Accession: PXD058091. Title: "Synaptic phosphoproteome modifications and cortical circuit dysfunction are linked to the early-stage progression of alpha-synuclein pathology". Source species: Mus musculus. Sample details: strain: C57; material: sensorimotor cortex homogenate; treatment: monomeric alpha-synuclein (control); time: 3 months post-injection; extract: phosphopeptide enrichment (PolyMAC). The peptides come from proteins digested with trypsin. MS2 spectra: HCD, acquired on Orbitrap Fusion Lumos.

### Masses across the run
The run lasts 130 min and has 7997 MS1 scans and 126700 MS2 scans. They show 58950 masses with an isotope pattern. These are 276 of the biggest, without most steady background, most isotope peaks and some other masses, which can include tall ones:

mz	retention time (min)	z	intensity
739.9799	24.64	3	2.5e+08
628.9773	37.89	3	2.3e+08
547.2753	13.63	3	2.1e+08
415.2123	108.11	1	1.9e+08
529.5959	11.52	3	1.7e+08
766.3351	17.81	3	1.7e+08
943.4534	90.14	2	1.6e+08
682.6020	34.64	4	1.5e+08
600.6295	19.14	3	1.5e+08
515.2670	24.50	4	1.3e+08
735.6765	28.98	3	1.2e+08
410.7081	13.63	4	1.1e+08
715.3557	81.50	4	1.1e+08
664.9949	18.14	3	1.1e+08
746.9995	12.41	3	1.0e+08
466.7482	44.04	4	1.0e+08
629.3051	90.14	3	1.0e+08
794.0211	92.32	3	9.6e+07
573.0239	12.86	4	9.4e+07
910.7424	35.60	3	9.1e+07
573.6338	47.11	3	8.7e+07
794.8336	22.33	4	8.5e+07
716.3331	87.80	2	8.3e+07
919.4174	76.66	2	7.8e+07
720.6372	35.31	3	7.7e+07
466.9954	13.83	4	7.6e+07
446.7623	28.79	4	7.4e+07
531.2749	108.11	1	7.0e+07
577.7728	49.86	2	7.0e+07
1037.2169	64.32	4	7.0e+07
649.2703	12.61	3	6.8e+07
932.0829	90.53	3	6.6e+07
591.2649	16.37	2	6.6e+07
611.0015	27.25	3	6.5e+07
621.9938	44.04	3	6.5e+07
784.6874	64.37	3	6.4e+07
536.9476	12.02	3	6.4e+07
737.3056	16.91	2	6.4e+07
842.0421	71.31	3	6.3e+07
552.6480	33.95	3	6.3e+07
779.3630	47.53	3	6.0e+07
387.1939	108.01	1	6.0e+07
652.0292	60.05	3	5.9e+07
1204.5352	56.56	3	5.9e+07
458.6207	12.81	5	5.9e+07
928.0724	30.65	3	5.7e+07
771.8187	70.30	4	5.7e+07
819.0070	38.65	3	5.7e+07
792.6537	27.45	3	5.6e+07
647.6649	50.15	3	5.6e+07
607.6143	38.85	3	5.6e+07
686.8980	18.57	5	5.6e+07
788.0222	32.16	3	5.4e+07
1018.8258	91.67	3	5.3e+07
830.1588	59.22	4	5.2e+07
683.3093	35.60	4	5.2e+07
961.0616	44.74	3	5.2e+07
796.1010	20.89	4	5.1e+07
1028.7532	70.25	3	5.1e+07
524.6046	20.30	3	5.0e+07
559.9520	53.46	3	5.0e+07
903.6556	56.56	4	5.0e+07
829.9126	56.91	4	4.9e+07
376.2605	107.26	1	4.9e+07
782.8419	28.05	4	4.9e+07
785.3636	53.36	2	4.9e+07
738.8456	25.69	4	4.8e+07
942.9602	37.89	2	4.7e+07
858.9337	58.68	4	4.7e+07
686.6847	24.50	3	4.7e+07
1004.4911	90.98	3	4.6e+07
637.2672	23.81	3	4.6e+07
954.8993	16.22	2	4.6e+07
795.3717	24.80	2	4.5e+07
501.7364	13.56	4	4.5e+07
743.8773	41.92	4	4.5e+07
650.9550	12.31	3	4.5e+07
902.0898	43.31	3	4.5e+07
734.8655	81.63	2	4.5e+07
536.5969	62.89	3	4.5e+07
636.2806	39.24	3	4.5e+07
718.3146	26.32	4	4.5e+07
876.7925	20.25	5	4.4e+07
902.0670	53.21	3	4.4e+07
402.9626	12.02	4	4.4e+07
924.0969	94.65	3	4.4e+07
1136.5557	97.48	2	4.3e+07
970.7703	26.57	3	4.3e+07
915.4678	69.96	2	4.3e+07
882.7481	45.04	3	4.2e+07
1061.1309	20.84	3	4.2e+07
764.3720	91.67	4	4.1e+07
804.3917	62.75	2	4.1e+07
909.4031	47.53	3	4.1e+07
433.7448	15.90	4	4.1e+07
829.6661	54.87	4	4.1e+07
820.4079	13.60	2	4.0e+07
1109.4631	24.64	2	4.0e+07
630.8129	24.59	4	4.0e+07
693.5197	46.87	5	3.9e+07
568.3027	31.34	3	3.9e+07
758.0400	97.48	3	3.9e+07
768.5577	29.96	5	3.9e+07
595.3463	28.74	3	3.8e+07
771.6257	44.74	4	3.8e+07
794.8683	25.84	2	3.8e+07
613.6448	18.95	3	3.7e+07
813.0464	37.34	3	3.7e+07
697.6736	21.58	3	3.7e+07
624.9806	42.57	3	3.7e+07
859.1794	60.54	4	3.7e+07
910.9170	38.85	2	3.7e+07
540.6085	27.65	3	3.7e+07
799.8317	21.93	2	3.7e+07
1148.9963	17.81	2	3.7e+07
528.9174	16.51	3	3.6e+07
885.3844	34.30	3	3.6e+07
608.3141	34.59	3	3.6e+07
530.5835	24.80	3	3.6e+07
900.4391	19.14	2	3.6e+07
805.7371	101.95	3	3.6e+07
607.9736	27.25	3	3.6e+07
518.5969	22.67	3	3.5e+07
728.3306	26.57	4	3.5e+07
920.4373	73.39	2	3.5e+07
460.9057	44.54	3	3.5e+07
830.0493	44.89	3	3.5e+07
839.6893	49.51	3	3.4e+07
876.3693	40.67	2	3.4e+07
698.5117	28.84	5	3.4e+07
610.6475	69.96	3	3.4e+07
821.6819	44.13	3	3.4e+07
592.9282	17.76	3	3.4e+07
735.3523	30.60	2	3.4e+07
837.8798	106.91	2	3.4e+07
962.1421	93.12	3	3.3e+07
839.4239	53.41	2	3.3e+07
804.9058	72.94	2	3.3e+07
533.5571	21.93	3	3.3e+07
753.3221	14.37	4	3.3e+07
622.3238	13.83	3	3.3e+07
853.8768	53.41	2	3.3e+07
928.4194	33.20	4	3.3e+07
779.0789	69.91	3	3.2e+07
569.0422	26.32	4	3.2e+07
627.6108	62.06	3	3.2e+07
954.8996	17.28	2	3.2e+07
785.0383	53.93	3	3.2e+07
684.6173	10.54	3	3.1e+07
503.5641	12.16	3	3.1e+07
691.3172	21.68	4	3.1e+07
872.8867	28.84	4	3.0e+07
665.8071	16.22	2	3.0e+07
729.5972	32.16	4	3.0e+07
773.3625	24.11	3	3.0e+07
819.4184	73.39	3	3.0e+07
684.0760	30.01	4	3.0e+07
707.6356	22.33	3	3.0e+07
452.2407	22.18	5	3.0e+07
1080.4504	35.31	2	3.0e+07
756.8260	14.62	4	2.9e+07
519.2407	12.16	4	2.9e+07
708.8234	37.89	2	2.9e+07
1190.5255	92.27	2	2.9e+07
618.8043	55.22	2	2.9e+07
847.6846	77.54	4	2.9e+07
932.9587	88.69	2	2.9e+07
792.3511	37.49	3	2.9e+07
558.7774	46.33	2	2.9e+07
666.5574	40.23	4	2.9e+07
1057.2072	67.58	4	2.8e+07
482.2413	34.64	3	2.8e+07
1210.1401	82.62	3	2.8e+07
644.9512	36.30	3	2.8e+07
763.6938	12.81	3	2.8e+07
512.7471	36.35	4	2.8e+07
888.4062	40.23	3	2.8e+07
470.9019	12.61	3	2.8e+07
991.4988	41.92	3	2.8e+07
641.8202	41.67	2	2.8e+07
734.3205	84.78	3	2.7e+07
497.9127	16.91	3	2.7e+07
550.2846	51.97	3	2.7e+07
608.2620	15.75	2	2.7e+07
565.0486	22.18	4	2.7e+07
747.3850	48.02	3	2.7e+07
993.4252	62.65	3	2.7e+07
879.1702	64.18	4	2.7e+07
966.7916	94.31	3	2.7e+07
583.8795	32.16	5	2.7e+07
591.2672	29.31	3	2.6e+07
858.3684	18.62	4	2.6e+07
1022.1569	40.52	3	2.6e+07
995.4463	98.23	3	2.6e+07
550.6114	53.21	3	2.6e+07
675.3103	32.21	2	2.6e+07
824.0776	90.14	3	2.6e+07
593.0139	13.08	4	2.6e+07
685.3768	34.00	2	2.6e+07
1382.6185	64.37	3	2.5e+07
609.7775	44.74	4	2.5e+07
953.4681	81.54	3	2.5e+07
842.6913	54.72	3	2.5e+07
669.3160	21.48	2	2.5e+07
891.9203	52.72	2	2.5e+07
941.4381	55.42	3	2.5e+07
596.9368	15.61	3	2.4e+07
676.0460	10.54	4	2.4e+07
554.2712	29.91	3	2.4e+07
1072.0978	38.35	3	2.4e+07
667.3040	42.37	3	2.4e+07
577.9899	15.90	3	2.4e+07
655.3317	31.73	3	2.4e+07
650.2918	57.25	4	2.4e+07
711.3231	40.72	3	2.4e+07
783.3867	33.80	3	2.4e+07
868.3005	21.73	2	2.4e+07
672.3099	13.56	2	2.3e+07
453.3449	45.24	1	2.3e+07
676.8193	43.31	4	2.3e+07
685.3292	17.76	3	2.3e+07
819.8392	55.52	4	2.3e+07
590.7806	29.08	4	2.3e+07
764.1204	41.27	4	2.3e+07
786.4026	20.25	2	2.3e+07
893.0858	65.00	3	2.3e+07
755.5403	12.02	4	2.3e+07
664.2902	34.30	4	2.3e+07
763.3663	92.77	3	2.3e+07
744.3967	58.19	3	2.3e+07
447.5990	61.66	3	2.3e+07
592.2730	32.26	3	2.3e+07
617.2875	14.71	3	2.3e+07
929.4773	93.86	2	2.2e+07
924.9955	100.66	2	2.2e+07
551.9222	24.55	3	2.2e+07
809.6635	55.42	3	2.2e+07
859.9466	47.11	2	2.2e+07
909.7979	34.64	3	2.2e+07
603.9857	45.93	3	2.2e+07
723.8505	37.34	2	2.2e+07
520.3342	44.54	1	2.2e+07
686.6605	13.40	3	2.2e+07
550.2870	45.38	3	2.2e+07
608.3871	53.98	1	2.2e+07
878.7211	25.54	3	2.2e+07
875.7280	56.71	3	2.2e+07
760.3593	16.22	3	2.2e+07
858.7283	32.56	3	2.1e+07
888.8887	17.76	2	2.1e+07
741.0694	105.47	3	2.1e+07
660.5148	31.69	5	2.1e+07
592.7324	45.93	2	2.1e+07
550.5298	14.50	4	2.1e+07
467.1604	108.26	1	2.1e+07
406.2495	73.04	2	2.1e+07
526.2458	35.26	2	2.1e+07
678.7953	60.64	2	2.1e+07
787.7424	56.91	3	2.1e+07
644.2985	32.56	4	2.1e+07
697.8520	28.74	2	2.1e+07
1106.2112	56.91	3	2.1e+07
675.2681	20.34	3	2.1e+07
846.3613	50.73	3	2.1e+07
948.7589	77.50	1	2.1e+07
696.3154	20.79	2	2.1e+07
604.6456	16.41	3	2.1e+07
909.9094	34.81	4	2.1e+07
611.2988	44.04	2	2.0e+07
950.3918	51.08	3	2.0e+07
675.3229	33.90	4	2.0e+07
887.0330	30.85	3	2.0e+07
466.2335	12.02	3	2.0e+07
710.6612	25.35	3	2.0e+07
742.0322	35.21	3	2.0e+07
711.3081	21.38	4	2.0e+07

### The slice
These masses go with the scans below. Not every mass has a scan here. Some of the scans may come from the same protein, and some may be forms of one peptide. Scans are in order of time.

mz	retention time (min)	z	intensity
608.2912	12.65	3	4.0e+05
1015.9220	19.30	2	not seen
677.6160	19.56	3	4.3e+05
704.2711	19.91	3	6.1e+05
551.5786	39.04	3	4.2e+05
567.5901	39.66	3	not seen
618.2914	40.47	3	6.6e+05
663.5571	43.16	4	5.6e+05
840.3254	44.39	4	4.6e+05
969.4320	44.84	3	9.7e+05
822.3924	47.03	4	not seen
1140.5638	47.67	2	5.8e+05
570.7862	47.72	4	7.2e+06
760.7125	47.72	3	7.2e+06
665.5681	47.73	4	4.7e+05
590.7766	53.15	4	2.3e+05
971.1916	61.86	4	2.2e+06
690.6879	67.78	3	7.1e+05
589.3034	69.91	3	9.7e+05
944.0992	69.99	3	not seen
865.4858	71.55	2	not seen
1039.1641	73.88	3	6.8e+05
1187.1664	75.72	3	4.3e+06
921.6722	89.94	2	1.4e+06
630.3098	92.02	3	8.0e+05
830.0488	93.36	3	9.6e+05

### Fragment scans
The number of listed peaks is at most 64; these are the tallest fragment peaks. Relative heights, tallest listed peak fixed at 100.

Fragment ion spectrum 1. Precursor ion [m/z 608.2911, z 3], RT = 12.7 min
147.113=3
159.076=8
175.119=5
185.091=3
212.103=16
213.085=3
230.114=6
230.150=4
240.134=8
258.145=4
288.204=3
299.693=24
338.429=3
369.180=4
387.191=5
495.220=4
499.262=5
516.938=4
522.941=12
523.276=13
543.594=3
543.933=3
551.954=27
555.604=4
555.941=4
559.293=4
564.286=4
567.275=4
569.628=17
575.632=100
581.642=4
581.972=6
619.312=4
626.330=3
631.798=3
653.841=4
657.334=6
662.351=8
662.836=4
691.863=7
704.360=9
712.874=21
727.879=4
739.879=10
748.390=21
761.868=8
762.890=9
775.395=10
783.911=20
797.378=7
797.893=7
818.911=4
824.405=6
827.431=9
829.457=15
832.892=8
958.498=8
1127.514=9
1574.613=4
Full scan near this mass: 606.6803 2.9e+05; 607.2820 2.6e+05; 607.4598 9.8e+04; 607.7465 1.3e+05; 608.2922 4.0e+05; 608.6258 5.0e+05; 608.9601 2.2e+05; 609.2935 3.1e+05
Proposed peptide: ASAATEQRNES[Phospho]PGRIR
Conf.: 0.99
Other possibilities: none in contention
Peak identities: 159.076: b2, 175.119: y1, 212.103: b3-H2O, 230.114: b3, 288.204: y2, 299.693: y5++, 555.604: y14+++, 555.941: y14+++ M+1, 575.632: prec-H3PO4+++, 662.351: y11-H3PO4++, 712.874: y12-H3PO4++, 748.390: y13-H3PO4++, 783.911: y14-H3PO4++, 797.378: y13++, 827.431: y15-H3PO4++, 832.892: y14++, 1127.514: b11-H3PO4

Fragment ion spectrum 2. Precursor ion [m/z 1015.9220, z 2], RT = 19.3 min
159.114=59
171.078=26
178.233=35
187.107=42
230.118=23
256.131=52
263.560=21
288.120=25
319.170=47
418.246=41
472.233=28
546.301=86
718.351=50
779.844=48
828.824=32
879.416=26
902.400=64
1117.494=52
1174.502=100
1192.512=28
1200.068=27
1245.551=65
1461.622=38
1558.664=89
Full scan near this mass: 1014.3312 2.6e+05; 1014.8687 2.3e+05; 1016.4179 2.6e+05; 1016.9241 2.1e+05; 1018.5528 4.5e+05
Proposed peptide: SVSTPSEAGSQDS[Phospho]GDGAVGSR
Conf.: 0.98
Other possibilities: none in contention
Peak identities: 159.114: a2, 187.107: b2, 256.131: b3-H2O, 288.120: int. SEA, 319.170: y3, 418.246: y4, 472.233: b5, 546.301: y6, 718.351: y8, 779.844: y17-H3PO4++, 828.824: y17++, 902.400: y10-H3PO4, 1117.494: y12-H3PO4, 1174.502: y13-H3PO4, 1245.551: y14-H3PO4, 1461.622: y16-H3PO4, 1558.664: y17-H3PO4

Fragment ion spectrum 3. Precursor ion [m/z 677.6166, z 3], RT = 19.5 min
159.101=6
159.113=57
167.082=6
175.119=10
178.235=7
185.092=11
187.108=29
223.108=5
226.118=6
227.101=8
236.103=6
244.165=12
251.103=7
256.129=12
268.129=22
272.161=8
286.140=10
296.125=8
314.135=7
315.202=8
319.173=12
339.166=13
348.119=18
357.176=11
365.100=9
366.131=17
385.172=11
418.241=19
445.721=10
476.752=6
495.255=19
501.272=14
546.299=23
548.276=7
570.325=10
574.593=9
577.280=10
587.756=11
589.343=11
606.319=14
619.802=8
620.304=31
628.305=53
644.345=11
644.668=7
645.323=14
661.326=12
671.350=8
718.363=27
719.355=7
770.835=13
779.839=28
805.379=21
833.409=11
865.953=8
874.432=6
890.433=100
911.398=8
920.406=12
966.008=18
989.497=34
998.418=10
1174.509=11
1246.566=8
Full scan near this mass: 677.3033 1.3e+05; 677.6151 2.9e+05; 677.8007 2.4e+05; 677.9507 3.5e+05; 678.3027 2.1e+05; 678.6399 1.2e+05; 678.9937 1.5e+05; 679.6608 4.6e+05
The same neutral mass as scan 2, in a different charge state and at about the same time. A modification may sit on another residue here, which would move the fragments between the two sites. The peaks in common include scan 2's b2, y3, y4 and y6.
Proposed peptide: SVSTPSEAGS[Phospho]QDSGDGAVGSR
Conf.: 0.90
Other possibilities: SVSTPS[Phospho]EAGSQDSGDGAVGSR (0.05)
Positional isomers that this scan does not fully resolve.
Peak identities for the first candidate: 159.113: a2, 175.119: y1, 187.108: b2, 256.129: b3-H2O, 268.129: int. STP-H2O, 286.140: int. STP, 296.125: int. PSE-H2O, 314.135: int. PSE, 319.173: y3, 357.176: b4-H2O, 385.172: int. PSEA, 418.241: y4, 546.299: y6, 587.756: y13-H3PO4++, 661.326: y7, 779.839: y17-H3PO4++, 805.379: y9, 920.406: y10, 1174.509: y13-H3PO4

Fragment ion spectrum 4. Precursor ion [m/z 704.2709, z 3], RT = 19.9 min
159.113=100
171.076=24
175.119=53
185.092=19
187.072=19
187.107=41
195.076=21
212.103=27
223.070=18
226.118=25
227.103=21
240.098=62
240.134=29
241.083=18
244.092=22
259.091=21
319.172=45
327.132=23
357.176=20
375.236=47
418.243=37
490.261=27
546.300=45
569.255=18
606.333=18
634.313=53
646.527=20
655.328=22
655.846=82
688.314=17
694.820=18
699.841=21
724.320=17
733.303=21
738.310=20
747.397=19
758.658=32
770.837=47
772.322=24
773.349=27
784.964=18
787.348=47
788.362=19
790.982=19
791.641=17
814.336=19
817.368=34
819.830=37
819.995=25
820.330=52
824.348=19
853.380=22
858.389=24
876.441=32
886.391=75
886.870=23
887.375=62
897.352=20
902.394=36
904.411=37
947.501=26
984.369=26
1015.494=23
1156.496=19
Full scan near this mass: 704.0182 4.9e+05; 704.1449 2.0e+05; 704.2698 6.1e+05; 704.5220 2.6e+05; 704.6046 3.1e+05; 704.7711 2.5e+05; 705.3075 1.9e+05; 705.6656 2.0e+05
Relative to scan 2, the neutral mass is about 79.96 Da heavier. Recurring here: that scan's b2, y3, y4 and y6.
Proposed peptide: SVSTPSEAGS[Phospho]QDS[Phospho]GDGAVGSR
Conf.: 0.65
Other possibilities: SVST[Phospho]PSEAGSQDS[Phospho]GDGAVGSR (0.10); SVSTPS[Phospho]EAGSQDS[Phospho]GDGAVGSR (0.05)
Positional isomers that this scan does not fully resolve.
Peak identities for the first candidate: 159.113: a2, 175.119: y1, 187.107: b2, 244.092: int. DGA, 319.172: y3, 357.176: b4-H2O, 418.243: y4, 546.300: y6, 688.314: b7, 819.830: y17-H3PO4++, 820.330: y17-H3PO4++ M+1, 902.394: y10-H3PO4

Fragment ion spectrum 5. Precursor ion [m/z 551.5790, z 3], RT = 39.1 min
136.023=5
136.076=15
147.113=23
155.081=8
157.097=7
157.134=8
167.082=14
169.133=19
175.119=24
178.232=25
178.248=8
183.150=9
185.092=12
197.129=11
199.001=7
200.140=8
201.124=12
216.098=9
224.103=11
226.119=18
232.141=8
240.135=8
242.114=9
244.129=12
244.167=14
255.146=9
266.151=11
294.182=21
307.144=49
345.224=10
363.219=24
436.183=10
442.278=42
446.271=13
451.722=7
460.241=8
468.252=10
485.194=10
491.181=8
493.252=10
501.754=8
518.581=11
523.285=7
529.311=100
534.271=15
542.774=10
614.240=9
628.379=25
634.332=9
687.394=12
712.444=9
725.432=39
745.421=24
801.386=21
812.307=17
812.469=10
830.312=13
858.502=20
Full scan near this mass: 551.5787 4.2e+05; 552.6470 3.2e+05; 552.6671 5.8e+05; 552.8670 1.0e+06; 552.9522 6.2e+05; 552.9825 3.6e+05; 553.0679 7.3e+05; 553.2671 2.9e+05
Proposed peptide: no reliable match

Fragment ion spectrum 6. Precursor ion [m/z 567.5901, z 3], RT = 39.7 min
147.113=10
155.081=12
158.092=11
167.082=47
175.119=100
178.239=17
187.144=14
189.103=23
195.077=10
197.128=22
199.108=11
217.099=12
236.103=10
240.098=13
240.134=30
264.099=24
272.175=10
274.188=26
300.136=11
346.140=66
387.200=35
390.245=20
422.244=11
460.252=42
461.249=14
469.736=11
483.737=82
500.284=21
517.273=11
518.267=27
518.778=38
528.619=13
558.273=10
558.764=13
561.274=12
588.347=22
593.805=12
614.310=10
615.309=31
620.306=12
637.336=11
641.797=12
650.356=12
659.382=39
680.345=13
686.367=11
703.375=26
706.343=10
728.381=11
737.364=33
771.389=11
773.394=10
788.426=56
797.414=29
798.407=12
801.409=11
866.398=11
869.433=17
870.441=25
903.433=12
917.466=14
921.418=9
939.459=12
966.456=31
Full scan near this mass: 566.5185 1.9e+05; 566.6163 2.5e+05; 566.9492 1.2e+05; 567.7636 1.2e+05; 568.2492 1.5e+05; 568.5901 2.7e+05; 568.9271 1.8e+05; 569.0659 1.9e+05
Proposed peptide: TLS[Phospho]PTPSAEGYQDVR
Conf.: 0.45
Other possibilities: TLSPT[Phospho]PSAEGYQDVR (0.25); T[Phospho]LSPTPSAEGYQDVR (0.25)
Positional isomers that this scan does not fully resolve.
Peak identities for the first candidate: 158.092: y1-NH3, 175.119: y1, 187.144: a2, 197.128: b2-H2O, 274.188: y2, 517.273: y4, 561.274: y10++, 680.345: y5, 737.364: y6, 866.398: y7

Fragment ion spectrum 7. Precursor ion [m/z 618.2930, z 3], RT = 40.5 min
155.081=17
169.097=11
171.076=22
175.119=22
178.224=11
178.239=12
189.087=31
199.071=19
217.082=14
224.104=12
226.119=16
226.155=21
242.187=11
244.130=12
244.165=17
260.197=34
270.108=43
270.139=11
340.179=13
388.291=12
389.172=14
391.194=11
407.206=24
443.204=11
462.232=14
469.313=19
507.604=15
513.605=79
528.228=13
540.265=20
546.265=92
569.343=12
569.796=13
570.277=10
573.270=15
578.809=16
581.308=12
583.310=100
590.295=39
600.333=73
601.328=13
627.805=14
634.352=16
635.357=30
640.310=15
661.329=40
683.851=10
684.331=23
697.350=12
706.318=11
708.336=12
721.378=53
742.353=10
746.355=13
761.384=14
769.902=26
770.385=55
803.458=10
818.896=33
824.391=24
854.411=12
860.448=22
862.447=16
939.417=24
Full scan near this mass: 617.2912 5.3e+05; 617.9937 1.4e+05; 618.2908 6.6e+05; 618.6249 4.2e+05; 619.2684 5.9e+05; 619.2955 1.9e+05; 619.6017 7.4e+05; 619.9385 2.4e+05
Proposed peptide: ESPGDLARS[Phospho]PEMDKLK
Conf.: 0.99
Other possibilities: none in contention
Peak identities: 189.087: a2, 199.071: b2-H2O, 217.082: b2, 242.187: y2-H2O, 260.197: y2, 270.108: int. PGD, 388.291: y3, 546.265: y14+++, 578.809: y10-H3PO4++, 627.805: y10++, 634.352: y5, 635.357: y11-H3PO4++, 684.331: y11++, 721.378: y13-H3PO4++, 769.902: y14-H3PO4++, 818.896: y14++, 860.448: y7

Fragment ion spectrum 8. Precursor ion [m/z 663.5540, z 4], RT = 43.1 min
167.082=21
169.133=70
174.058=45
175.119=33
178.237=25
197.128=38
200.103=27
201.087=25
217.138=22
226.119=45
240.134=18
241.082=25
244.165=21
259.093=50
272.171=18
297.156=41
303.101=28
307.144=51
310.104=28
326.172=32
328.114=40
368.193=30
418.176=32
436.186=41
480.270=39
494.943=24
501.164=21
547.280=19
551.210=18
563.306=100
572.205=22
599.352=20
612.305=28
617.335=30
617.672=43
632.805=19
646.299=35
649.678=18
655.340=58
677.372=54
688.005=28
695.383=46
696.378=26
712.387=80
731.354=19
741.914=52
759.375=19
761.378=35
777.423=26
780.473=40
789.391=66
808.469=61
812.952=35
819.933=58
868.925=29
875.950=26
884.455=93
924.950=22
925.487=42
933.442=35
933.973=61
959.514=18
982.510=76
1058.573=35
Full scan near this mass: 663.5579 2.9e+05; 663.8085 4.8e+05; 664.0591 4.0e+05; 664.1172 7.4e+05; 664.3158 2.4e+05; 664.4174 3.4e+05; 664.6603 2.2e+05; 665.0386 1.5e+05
Proposed peptide: [Acetyl]-MEESAPVESQGQLPS[Phospho]PHHGSLRR
Conf.: 0.90
Other possibilities: none in contention
Peak identities: 174.058: b1, 175.119: y1, 303.101: b2, 326.172: int. PVE, 480.270: y8++, 501.164: b4-H2O, 563.306: y10-H3PO4++, 572.205: b5-H2O, 688.005: y18+++, 712.387: y13-H3PO4++, 761.378: y13++, 819.933: y15-H3PO4++, 868.925: y15++, 884.455: y16-H3PO4++, 933.442: y16++, 982.510: y18-H3PO4++

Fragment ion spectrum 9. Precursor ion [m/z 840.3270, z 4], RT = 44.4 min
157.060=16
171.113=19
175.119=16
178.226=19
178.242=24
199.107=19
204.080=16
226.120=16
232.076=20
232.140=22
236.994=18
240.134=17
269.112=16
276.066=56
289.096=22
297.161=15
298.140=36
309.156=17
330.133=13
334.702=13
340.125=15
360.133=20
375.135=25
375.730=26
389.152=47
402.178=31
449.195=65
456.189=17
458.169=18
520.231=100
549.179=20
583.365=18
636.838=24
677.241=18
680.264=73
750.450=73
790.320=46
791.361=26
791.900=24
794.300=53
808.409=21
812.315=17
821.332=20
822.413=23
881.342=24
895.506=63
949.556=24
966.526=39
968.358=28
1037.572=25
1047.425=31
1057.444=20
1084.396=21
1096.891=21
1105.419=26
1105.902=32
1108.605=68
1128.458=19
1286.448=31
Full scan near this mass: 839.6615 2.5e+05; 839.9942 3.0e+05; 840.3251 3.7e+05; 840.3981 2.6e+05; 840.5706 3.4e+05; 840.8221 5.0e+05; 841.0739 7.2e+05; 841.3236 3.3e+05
Proposed peptide: DC[Carbamidomethyl]LC[Carbamidomethyl]QLC[Carbamidomethyl]AQPMSSS[Phospho]PKEASC[Carbamidomethyl]SSNC[Carbamidomethyl]AGC[Carbamidomethyl]GR
Conf.: 0.45
Other possibilities: DC[Carbamidomethyl]LC[Carbamidomethyl]QLC[Carbamidomethyl]AQPMS[Phospho]SSPKEASC[Carbamidomethyl]SSNC[Carbamidomethyl]AGC[Carbamidomethyl]GR (0.15); DC[Carbamidomethyl]LC[Carbamidomethyl]QLC[Carbamidomethyl]AQPMSS[Phospho]SPKEASC[Carbamidomethyl]SSNC[Carbamidomethyl]AGC[Carbamidomethyl]GR (0.15); DC[Carbamidomethyl]LC[Carbamidomethyl]QLC[Carbamidomethyl]AQPMSSSPKEAS[Phospho]C[Carbamidomethyl]SSNC[Carbamidomethyl]AGC[Carbamidomethyl]GR (0.10)
Positional isomers that this scan does not fully resolve.
Peak identities for the first candidate: 175.119: y1, 232.140: y2, 276.066: b2, 289.096: int. C[Carbamidomethyl]AG, 360.133: int. C[Carbamidomethyl]AQ, 389.152: b3, 449.195: y4, 520.231: y5, 549.179: b4, 677.241: b5, 680.264: y6, 790.320: b6, 794.300: y7, 812.315: y15-NH3++, 881.342: y8, 968.358: y9, 1096.891: y20-NH3++, 1105.419: y20++, 1286.448: y12

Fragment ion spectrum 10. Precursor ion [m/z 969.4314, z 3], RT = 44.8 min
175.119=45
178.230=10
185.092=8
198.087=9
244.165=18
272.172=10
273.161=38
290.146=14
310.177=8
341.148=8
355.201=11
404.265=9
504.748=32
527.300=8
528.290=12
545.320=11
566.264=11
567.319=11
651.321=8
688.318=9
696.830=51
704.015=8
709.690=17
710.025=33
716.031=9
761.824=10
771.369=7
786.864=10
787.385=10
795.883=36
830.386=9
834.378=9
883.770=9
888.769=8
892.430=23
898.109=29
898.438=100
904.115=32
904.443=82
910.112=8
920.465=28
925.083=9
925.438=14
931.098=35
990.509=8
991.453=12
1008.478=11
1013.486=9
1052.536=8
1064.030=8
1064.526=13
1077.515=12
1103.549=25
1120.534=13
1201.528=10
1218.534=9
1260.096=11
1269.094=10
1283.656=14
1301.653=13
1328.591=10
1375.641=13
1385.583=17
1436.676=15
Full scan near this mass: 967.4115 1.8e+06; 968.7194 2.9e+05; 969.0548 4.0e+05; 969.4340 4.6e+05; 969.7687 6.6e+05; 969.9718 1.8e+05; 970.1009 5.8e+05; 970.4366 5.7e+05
Proposed peptide: QSLGES[Phospho]PRTLS[Phospho]PTPSAEGYQDVRDR
Conf.: 0.45
Other possibilities: QS[Phospho]LGESPRTLS[Phospho]PTPSAEGYQDVRDR (0.35)
Positional isomers that this scan does not fully resolve.
Peak identities for the first candidate: 175.119: y1, 198.087: b2-H2O, 273.161: y4++, 290.146: y2, 504.748: y8++, 527.300: y4-H2O, 528.290: y4-NH3, 545.320: y4, 566.264: b10-H2O++, 688.318: y12-NH3++, 696.830: y12++, 771.369: y6-NH3, 795.883: y14++, 830.386: y15-H3PO4++, 991.453: y8-NH3, 1008.478: y8, 1064.030: y19-H3PO4++, 1064.526: y19-H3PO4++ M+1, 1260.096: b23-H3PO4++

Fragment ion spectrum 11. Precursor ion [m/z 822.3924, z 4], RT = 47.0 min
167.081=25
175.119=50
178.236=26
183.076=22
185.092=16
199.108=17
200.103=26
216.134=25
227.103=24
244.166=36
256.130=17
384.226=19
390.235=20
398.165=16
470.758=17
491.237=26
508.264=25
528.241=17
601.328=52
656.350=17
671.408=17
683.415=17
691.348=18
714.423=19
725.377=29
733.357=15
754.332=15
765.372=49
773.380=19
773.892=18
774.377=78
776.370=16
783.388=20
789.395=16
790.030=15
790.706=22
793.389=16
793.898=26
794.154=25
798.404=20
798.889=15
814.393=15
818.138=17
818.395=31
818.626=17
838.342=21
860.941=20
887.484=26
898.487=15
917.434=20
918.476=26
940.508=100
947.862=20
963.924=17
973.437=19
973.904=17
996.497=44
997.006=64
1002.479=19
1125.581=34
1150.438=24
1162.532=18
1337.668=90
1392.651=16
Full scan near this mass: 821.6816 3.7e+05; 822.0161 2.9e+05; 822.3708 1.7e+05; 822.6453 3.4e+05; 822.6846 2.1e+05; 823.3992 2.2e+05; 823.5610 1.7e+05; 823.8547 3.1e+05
Proposed peptide: QGRPS[Phospho]PTS[Phospho]PVKPSSPASKPDGQPELPLTDR
Conf.: 0.45
Other possibilities: QGRPS[Phospho]PTSPVKPSS[Phospho]PASKPDGQPELPLTDR (0.20); QGRPS[Phospho]PT[Phospho]SPVKPSSPASKPDGQPELPLTDR (0.05); QGRPSPTS[Phospho]PVKPSS[Phospho]PASKPDGQPELPLTDR (0.05)
Positional isomers that this scan does not fully resolve.
Peak identities for the first candidate: 175.119: y1, 256.130: int. SPA, 384.226: int. PASK, 398.165: int. PDGQ, 470.758: y8++, 508.264: b5-H3PO4, 601.328: y5, 714.423: y6, 818.138: prec-NH3++++, 818.395: prec-NH3++++ M+1, 860.941: y16++, 940.508: y8, 996.497: y19++, 997.006: y19++ M+1, 1125.581: y10, 1150.438: b10-NH3, 1337.668: y12

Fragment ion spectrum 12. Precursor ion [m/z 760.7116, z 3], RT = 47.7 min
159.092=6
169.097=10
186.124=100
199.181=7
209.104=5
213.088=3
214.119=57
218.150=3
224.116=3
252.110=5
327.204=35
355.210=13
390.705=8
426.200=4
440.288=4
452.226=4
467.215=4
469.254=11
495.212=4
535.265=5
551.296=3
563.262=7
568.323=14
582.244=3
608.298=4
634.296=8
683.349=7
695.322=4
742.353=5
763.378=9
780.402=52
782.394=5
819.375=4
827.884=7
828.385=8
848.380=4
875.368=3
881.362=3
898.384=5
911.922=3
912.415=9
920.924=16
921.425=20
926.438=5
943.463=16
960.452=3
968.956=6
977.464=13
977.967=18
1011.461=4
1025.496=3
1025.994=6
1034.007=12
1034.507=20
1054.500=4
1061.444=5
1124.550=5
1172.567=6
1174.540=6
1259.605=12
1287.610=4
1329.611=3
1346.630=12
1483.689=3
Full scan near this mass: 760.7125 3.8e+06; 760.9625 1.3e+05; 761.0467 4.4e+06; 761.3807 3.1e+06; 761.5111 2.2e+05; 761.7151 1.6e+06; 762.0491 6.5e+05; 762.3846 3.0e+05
Proposed peptide: NVIIWGNHSSTQYPDVNHAK
Conf.: 0.99
Other possibilities: none in contention
Peak identities: 159.092: imm W, 186.124: a2, 209.104: int. HA, 213.088: int. PD, 214.119: b2, 218.150: y2, 224.116: int. NH-CO, 252.110: int. NH, 327.204: b3, 355.210: y3, 390.705: y7++, 426.200: int. PDVN, 440.288: b4, 452.226: y4-NH3, 469.254: y4, 495.212: int. WGNH, 551.296: y5-NH3, 563.262: int. PDVNH, 568.323: y5, 634.296: int. PDVNHA, 683.349: y6, 742.353: y13++, 763.378: y7-NH3, 780.402: y7, 819.375: y15-NH3++, 827.884: y15++, 828.385: y15++ M+1, 911.922: y16-H2O++, 912.415: y16-NH3++, 920.924: y16++, 921.425: y16++ M+1, 926.438: y8-NH3, 943.463: y8, 968.956: y17-NH3++, 977.464: y17++, 977.967: y17++ M+1, 1025.496: y18-NH3++, 1025.994: y18-NH3++ M+1, 1034.007: y18++, 1034.507: y18++ M+1, 1054.500: y9-NH3, 1172.567: y10, 1259.605: y11, 1329.611: y12-NH3, 1346.630: y12, 1483.689: y13

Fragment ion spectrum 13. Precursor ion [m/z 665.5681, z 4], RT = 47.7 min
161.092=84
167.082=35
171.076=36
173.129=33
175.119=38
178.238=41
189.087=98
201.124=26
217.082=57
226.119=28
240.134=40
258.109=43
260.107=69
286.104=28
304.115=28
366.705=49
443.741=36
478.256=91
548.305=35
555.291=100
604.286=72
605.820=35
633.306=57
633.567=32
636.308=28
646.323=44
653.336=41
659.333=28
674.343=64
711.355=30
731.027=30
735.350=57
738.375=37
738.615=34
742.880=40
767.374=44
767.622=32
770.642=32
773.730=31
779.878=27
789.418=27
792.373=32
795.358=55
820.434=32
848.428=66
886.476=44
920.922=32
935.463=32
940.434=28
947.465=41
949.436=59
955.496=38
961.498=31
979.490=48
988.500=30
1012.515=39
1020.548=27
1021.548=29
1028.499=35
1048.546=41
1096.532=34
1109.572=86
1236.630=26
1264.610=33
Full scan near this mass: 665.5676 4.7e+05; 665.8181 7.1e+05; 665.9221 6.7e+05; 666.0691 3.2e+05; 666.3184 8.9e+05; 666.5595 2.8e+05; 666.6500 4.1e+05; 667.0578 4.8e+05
Proposed peptide: TSSESIYSRPGSSIPGS[Phospho]PGHTIYAK
Conf.: 0.90
Other possibilities: none in contention
Peak identities: 161.092: a2, 171.076: b2-H2O, 189.087: b2, 201.124: y2-NH3, 258.109: b3-H2O, 286.104: int. SSE-H2O, 304.115: int. SSE, 366.705: y6++, 443.741: y8++, 478.256: y9-H3PO4++, 555.291: y11-H3PO4++, 789.418: y7, 886.476: y8, 955.496: y9-H3PO4, 1012.515: y10-H3PO4, 1109.572: y11-H3PO4

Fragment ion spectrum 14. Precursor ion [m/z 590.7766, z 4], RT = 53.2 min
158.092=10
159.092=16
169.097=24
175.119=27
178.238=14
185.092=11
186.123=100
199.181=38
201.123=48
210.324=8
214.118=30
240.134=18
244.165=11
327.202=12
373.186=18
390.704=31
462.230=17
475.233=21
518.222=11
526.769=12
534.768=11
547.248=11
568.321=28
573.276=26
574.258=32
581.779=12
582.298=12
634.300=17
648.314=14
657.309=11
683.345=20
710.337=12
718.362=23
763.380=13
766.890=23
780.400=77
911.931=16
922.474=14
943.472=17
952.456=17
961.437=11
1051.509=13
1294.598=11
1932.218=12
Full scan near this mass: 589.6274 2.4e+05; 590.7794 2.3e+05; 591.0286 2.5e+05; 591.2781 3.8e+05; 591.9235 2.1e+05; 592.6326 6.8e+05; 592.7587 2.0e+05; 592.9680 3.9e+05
Proposed peptide: NVIIWGNHSS[Phospho]TQYPDVNHAK
Conf.: 0.35
Other possibilities: NVIIWGNHS[Phospho]STQYPDVNHAK (0.35); NVIIWGNHSST[Phospho]QYPDVNHAK (0.15)
Positional isomers that this scan does not fully resolve.
Peak identities for the first candidate: 159.092: imm W, 186.123: a2, 201.123: y2-NH3, 214.118: b2, 327.202: b3, 390.704: y7++, 568.321: y5, 683.345: y6, 763.380: y7-NH3, 780.400: y7, 943.472: y8

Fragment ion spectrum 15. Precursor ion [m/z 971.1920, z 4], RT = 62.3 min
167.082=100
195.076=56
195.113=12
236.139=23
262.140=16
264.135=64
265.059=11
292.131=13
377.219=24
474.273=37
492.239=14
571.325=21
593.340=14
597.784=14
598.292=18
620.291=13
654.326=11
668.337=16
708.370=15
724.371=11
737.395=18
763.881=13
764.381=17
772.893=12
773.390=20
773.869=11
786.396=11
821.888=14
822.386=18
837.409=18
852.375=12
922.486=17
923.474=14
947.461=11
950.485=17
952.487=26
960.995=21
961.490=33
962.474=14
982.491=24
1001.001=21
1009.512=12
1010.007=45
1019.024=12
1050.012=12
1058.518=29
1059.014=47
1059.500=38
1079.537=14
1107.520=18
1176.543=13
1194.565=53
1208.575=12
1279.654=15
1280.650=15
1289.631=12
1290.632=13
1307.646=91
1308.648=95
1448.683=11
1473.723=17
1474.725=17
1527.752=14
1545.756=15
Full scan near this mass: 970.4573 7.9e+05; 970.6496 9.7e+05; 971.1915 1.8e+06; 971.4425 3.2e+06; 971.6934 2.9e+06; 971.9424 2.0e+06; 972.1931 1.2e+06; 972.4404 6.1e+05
Proposed peptide: VKEVHDELEDLPS[Phospho]PPPPLS[Phospho]PPPTTS[Phospho]PHKQTEDK
Conf.: 0.70
Other possibilities: VKEVHDELEDLPS[Phospho]PPPPLS[Phospho]PPPTT[Phospho]SPHKQTEDK (0.10); VKEVHDELEDLPS[Phospho]PPPPLS[Phospho]PPPT[Phospho]TSPHKQTEDK (0.10)
Positional isomers that this scan does not fully resolve.
Peak identities for the first candidate: 262.140: y2, 492.239: y4, 593.340: b5, 597.784: b10++, 598.292: b10++ M+1, 620.291: y5, 654.326: b11++, 708.370: b6, 724.371: y13-H3PO4++, 772.893: y14-H3PO4++, 773.390: y14-H3PO4++ M+1, 821.888: y14++, 822.386: y14++ M+1, 837.409: b7, 950.485: b8, 982.491: y8, 1058.518: y19-H3PO4++, 1059.014: y19-H3PO4++ M+1, 1079.537: b9, 1176.543: b10-H2O, 1194.565: b10, 1279.654: a11, 1280.650: a11 M+1, 1289.631: b11-H2O, 1290.632: b11-NH3, 1307.646: b11, 1308.648: b11 M+1, 1473.723: b13-H3PO4, 1474.725: b13-H3PO4 M+1

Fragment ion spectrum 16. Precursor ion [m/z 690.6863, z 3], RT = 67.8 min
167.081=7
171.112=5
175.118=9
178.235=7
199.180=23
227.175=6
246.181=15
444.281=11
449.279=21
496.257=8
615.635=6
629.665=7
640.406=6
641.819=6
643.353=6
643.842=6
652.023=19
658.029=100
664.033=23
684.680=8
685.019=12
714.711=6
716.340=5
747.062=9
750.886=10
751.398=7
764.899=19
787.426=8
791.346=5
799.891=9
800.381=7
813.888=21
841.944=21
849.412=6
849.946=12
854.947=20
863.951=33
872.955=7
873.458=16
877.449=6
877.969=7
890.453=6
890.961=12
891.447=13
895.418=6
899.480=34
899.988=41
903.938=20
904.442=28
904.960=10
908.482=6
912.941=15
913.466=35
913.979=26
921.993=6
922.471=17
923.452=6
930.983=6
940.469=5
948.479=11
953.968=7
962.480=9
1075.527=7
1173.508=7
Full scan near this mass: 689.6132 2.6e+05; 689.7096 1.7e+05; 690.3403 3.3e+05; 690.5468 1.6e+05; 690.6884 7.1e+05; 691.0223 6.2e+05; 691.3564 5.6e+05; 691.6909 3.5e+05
Proposed peptide: LLS[Phospho]FRSMEETRPVPTVK
Conf.: 0.45
Other possibilities: LLSFRS[Phospho]MEETRPVPTVK (0.45)
Positional isomers that this scan does not fully resolve.
Peak identities for the first candidate: 199.180: a2, 227.175: b2, 246.181: y2, 444.281: y4, 449.279: y8++, 640.406: y6, 643.842: y11++, 658.029: prec-H3PO4+++, 684.680: prec-H2O+++, 685.019: prec-H2O+++ M+1, 764.899: b13-H3PO4++, 813.888: b13++, 863.951: b15-H3PO4++, 873.458: y15-H3PO4++, 903.938: b15-H2O++, 904.442: b15-H2O++ M+1, 912.941: b15++, 953.968: b16-NH3++, 962.480: b16++, 1075.527: b9-H3PO4, 1173.508: b9

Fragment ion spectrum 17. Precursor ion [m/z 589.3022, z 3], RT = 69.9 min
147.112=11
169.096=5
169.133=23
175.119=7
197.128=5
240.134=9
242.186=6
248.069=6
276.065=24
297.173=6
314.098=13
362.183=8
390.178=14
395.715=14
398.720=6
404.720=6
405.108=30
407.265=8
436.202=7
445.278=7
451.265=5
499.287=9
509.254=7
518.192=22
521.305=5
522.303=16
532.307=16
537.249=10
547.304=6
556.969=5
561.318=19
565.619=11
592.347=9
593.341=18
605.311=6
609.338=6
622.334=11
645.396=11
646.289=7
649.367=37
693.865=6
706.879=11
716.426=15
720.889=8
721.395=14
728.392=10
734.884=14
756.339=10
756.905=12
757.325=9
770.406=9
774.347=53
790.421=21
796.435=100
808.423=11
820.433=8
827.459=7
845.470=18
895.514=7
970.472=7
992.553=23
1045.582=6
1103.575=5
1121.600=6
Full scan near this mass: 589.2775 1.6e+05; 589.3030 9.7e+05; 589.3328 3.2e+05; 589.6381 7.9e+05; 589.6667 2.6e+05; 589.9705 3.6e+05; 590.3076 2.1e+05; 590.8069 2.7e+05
Proposed peptide: DC[Carbamidomethyl]EIKQPVFGANFIK
Conf.: 0.99
Other possibilities: none in contention
Peak identities: 147.112: y1, 169.133: int. PV-CO, 197.128: int. PV, 242.186: y2-H2O, 248.069: a2, 276.065: b2, 390.178: int. FGAN, 398.720: y7++, 405.108: b3, 407.265: y3, 436.202: b7++, 499.287: int. EIKQ, 518.192: b4, 521.305: y4, 592.347: y5, 646.289: b5, 649.367: y6, 756.339: b6-H2O, 757.325: b6-NH3, 774.347: b6, 796.435: y7, 895.514: y8, 970.472: b8, 992.553: y9, 1103.575: y10-NH3

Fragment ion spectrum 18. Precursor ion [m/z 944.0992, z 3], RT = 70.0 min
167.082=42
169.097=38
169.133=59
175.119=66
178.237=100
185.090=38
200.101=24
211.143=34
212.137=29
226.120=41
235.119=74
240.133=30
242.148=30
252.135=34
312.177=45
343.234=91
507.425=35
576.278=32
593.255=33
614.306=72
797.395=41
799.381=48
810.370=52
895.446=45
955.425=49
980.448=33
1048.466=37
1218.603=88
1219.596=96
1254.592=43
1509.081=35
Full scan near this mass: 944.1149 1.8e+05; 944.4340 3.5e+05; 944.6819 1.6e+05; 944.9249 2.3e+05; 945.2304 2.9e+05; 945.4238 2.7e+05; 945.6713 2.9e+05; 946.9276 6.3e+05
Proposed peptide: no confident match

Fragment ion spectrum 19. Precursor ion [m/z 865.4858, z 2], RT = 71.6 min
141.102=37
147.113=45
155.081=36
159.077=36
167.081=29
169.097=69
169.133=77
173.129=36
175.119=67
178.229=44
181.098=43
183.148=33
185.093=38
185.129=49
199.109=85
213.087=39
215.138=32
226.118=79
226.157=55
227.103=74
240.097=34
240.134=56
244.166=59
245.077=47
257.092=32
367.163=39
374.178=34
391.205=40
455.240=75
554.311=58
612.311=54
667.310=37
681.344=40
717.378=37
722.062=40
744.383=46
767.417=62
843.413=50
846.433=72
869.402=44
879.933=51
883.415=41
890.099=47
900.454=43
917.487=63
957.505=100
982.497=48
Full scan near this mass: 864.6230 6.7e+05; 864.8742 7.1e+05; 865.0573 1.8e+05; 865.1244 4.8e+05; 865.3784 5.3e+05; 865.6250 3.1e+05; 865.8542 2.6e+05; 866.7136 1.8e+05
Proposed peptide: not identified

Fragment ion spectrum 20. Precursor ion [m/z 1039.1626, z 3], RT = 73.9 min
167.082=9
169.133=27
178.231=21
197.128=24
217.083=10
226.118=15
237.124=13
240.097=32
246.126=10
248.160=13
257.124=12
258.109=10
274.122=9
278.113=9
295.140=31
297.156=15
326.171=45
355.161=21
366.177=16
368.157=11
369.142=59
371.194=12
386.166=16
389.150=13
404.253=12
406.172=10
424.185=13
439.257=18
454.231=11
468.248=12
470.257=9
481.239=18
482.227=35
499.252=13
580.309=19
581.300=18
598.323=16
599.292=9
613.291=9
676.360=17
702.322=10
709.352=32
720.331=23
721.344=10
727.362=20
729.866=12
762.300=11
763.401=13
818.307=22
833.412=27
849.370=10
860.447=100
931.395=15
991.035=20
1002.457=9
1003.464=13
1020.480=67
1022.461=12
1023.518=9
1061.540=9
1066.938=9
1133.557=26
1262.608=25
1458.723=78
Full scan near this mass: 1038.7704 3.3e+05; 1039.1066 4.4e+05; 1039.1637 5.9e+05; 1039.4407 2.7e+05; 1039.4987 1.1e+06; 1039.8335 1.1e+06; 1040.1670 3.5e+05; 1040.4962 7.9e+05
Proposed peptide: QQELVEPAQS[Phospho]PQELPVEIC[Carbamidomethyl]PSGSQGVTK
Conf.: 0.99
Other possibilities: none in contention
Peak identities: 169.133: int. PV-CO, 197.128: int. PV, 226.118: int. PQ, 240.097: b2-NH3, 246.126: int. IC[Carbamidomethyl]-CO, 248.160: y2, 257.124: b2, 258.109: int. QE, 274.122: int. IC[Carbamidomethyl], 297.156: int. PAQ, 326.171: int. VEP, 355.161: int. PQE, 368.157: b3-H2O, 369.142: b3-NH3, 371.194: int. QEL, 386.166: b3, 404.253: y4, 439.257: int. LVEP, 468.248: int. PQEL, 470.257: int. QELV, 481.239: b4-H2O, 482.227: b4-NH3, 499.252: b4, 580.309: b5-H2O, 581.300: b5-NH3, 598.323: b5, 676.360: y7, 709.352: b6-H2O, 721.344: y14-NH3++, 727.362: b6, 729.866: y14++, 763.401: y8, 860.447: y9, 1002.457: y10-H2O, 1003.464: y10-NH3, 1020.480: y10, 1023.518: b9, 1133.557: y11, 1262.608: y12, 1458.723: y14

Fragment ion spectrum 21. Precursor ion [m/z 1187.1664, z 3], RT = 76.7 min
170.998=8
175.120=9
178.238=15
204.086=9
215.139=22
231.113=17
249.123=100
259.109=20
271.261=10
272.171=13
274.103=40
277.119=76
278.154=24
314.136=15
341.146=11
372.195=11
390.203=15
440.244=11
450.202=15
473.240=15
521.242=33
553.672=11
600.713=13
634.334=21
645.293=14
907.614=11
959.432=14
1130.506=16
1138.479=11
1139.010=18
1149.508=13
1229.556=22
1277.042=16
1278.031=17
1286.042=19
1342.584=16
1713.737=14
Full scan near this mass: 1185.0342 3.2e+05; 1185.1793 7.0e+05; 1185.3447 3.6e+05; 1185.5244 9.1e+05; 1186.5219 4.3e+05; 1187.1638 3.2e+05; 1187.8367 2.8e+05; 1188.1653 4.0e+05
Proposed peptide: EFITGDVEPTDAESAWHS[Phospho]ENEEEDKLAGDMK
Conf.: 0.50
Other possibilities: EFITGDVEPT[Phospho]DAESAWHSENEEEDKLAGDMK (0.25); EFITGDVEPTDAES[Phospho]AWHSENEEEDKLAGDMK (0.15)
Positional isomers that this scan does not fully resolve.
Peak identities for the first candidate: 215.139: int. IT, 249.123: a2, 259.109: b2-H2O, 274.103: int. TGD, 277.119: b2, 278.154: y2, 314.136: int. PTD, 372.195: b3-H2O, 390.203: b3, 450.202: y4, 473.240: b4-H2O, 521.242: y5, 645.293: b6-H2O, 1286.042: y23-H3PO4++, 1713.737: y15-H3PO4

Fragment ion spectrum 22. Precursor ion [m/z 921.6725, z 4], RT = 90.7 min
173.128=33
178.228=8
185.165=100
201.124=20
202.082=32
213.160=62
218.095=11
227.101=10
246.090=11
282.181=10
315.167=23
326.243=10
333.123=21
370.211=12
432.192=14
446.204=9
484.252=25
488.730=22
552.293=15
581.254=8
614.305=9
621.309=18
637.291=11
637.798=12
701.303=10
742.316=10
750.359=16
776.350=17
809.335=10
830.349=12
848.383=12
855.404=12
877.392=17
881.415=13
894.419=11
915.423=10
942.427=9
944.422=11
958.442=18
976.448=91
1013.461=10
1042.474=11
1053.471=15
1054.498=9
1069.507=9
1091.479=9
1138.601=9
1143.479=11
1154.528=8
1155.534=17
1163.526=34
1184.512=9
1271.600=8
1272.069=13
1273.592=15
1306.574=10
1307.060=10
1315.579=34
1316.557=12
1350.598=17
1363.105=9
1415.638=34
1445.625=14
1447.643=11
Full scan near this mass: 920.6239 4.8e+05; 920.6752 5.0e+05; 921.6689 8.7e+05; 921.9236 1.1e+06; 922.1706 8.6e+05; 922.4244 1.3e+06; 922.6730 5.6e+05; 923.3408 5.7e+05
Proposed peptide: VILSNMVSISSEPFGHLVDDGDIS[Phospho]DPEEHHAEK
Conf.: 0.90
Other possibilities: none in contention
Peak identities: 173.128: int. LS-CO, 185.165: a2, 201.124: int. LS, 202.082: int. SN, 213.160: b2, 218.095: int. NM-CO, 227.101: int. EP, 246.090: int. NM, 315.167: int. LSN, 326.243: b3, 333.123: int. SNM, 432.192: int. SNMV, 446.204: int. LSNM, 484.252: y4, 488.730: y8++, 552.293: int. PFGHL, 621.309: y5, 637.291: y11-H3PO4++, 637.798: y11-H3PO4++ M+1, 701.303: int. PEEHHA, 750.359: y6, 944.422: y17-H3PO4++, 958.442: y8-H2O, 976.448: y8, 1091.479: y9, 1163.526: y21-H3PO4++, 1273.592: y11-H3PO4, 1445.625: y13-H3PO4

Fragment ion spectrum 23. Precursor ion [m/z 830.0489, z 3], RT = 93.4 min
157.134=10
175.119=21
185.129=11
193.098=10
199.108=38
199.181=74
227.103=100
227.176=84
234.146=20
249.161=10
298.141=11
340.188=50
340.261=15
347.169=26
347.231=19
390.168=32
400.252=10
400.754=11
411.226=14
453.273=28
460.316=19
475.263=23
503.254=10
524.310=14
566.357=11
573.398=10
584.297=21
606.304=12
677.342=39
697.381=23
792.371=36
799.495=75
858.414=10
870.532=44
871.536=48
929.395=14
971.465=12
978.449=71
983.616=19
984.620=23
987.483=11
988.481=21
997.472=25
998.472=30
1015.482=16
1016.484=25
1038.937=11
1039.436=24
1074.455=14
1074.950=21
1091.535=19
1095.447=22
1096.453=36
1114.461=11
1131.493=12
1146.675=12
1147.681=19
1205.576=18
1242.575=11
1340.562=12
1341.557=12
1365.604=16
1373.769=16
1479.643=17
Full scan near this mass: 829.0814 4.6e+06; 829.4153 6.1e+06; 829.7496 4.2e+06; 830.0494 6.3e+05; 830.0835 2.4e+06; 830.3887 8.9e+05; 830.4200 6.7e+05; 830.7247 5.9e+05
Proposed peptide: LLLAGYDDFN[Deamidated]C[Carbamidomethyl]NIWDAMKGDR
Conf.: 0.60
Other possibilities: LLLAGYDDFNC[Carbamidomethyl]NIWDAMKGDR isolated at M+1 (0.05)
Either deamidation, or the instrument picked a heavier isotope.
Peak identities for the first candidate: 175.119: y1, 199.181: a2, 227.176: b2, 340.261: b3, 347.169: y3, 475.263: y4, 606.304: y5, 677.342: y6, 792.371: y7, 978.449: y8, 1039.436: y17++, 1074.950: y18++, 1091.535: y9, 1131.493: y19++, 1205.576: y10, 1365.604: y11

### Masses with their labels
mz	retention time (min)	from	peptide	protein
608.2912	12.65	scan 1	ASAATEQRNES[Phospho]PGRIR	Dlgap2
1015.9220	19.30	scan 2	SVSTPSEAGSQDS[Phospho]GDGAVGSR	Dync1i2
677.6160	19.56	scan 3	SVSTPSEAGS[Phospho]QDSGDGAVGSR (site uncertain)	Dync1i2
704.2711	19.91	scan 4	SVSTPSEAGS[Phospho]QDS[Phospho]GDGAVGSR (site uncertain)	Dync1i2
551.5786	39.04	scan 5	no label	-
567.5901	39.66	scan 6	TLS[Phospho]PTPSAEGYQDVR (site uncertain)	Ablim1
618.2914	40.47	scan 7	ESPGDLARS[Phospho]PEMDKLK	Zzef1
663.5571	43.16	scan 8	[Acetyl]-MEESAPVESQGQLPS[Phospho]PHHGSLRR	Tmem169
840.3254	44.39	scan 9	DC[Carbamidomethyl]LC[Carbamidomethyl]QLC[Carbamidomethyl]AQPMSSS[Phospho]PKEASC[Carbamidomethyl]SSNC[Carbamidomethyl]AGC[Carbamidomethyl]GR (site uncertain)	Ablim1
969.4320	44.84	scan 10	QSLGES[Phospho]PRTLS[Phospho]PTPSAEGYQDVRDR (only a guess)	Ablim1, if the peptide is right
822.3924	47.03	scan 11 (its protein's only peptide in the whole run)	QGRPS[Phospho]PTS[Phospho]PVKPSSPASKPDGQPELPLTDR (only a guess)	Rapgef1, if the peptide is right (rests on one peptide)
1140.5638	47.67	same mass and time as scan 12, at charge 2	NVIIWGNHSSTQYPDVNHAK	Mdh1
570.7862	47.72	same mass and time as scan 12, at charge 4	NVIIWGNHSSTQYPDVNHAK	Mdh1
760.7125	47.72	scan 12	NVIIWGNHSSTQYPDVNHAK	Mdh1
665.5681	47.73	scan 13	TSSESIYSRPGSSIPGS[Phospho]PGHTIYAK	Ablim1
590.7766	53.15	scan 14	NVIIWGNHSS[Phospho]TQYPDVNHAK (site uncertain)	Mdh1
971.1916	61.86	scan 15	VKEVHDELEDLPS[Phospho]PPPPLS[Phospho]PPPTTS[Phospho]PHKQTEDK (site uncertain)	Gphn
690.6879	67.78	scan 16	LLS[Phospho]FRSMEETRPVPTVK (site uncertain)	Zzef1
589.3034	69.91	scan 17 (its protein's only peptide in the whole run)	DC[Carbamidomethyl]EIKQPVFGANFIK	Wbp2 (rests on one peptide)
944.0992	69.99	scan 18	no label	-
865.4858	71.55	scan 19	no label	-
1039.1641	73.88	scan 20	QQELVEPAQS[Phospho]PQELPVEIC[Carbamidomethyl]PSGSQGVTK	Ppip5k1
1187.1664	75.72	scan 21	EFITGDVEPTDAESAWHS[Phospho]ENEEEDKLAGDMK (site uncertain)	Nap1l4
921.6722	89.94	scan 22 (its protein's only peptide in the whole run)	VILSNMVSISSEPFGHLVDDGDIS[Phospho]DPEEHHAEK	Eipr1 (rests on one peptide)
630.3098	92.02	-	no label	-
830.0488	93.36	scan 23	LLLAGYDDFN[Deamidated]C[Carbamidomethyl]NIWDAMKGDR (uncertain)	Gnb2, if the peptide is right

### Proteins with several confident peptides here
- Scans 6, 9 and 13: 3 peptides of Actin-binding LIM protein 1 (Ablim1, Q8K4G5). These scans cover residues 203-231, 395-419 and 473-487 of its 861 residues. Scan 10 may belong here too.
- Scans 7 and 16: 2 peptides of Zinc finger ZZ-type and EF-hand domain-containing protein 1 (Zzef1, Q5SSH7). These scans cover residues 232-247 and 1533-1549 of its 2924 residues.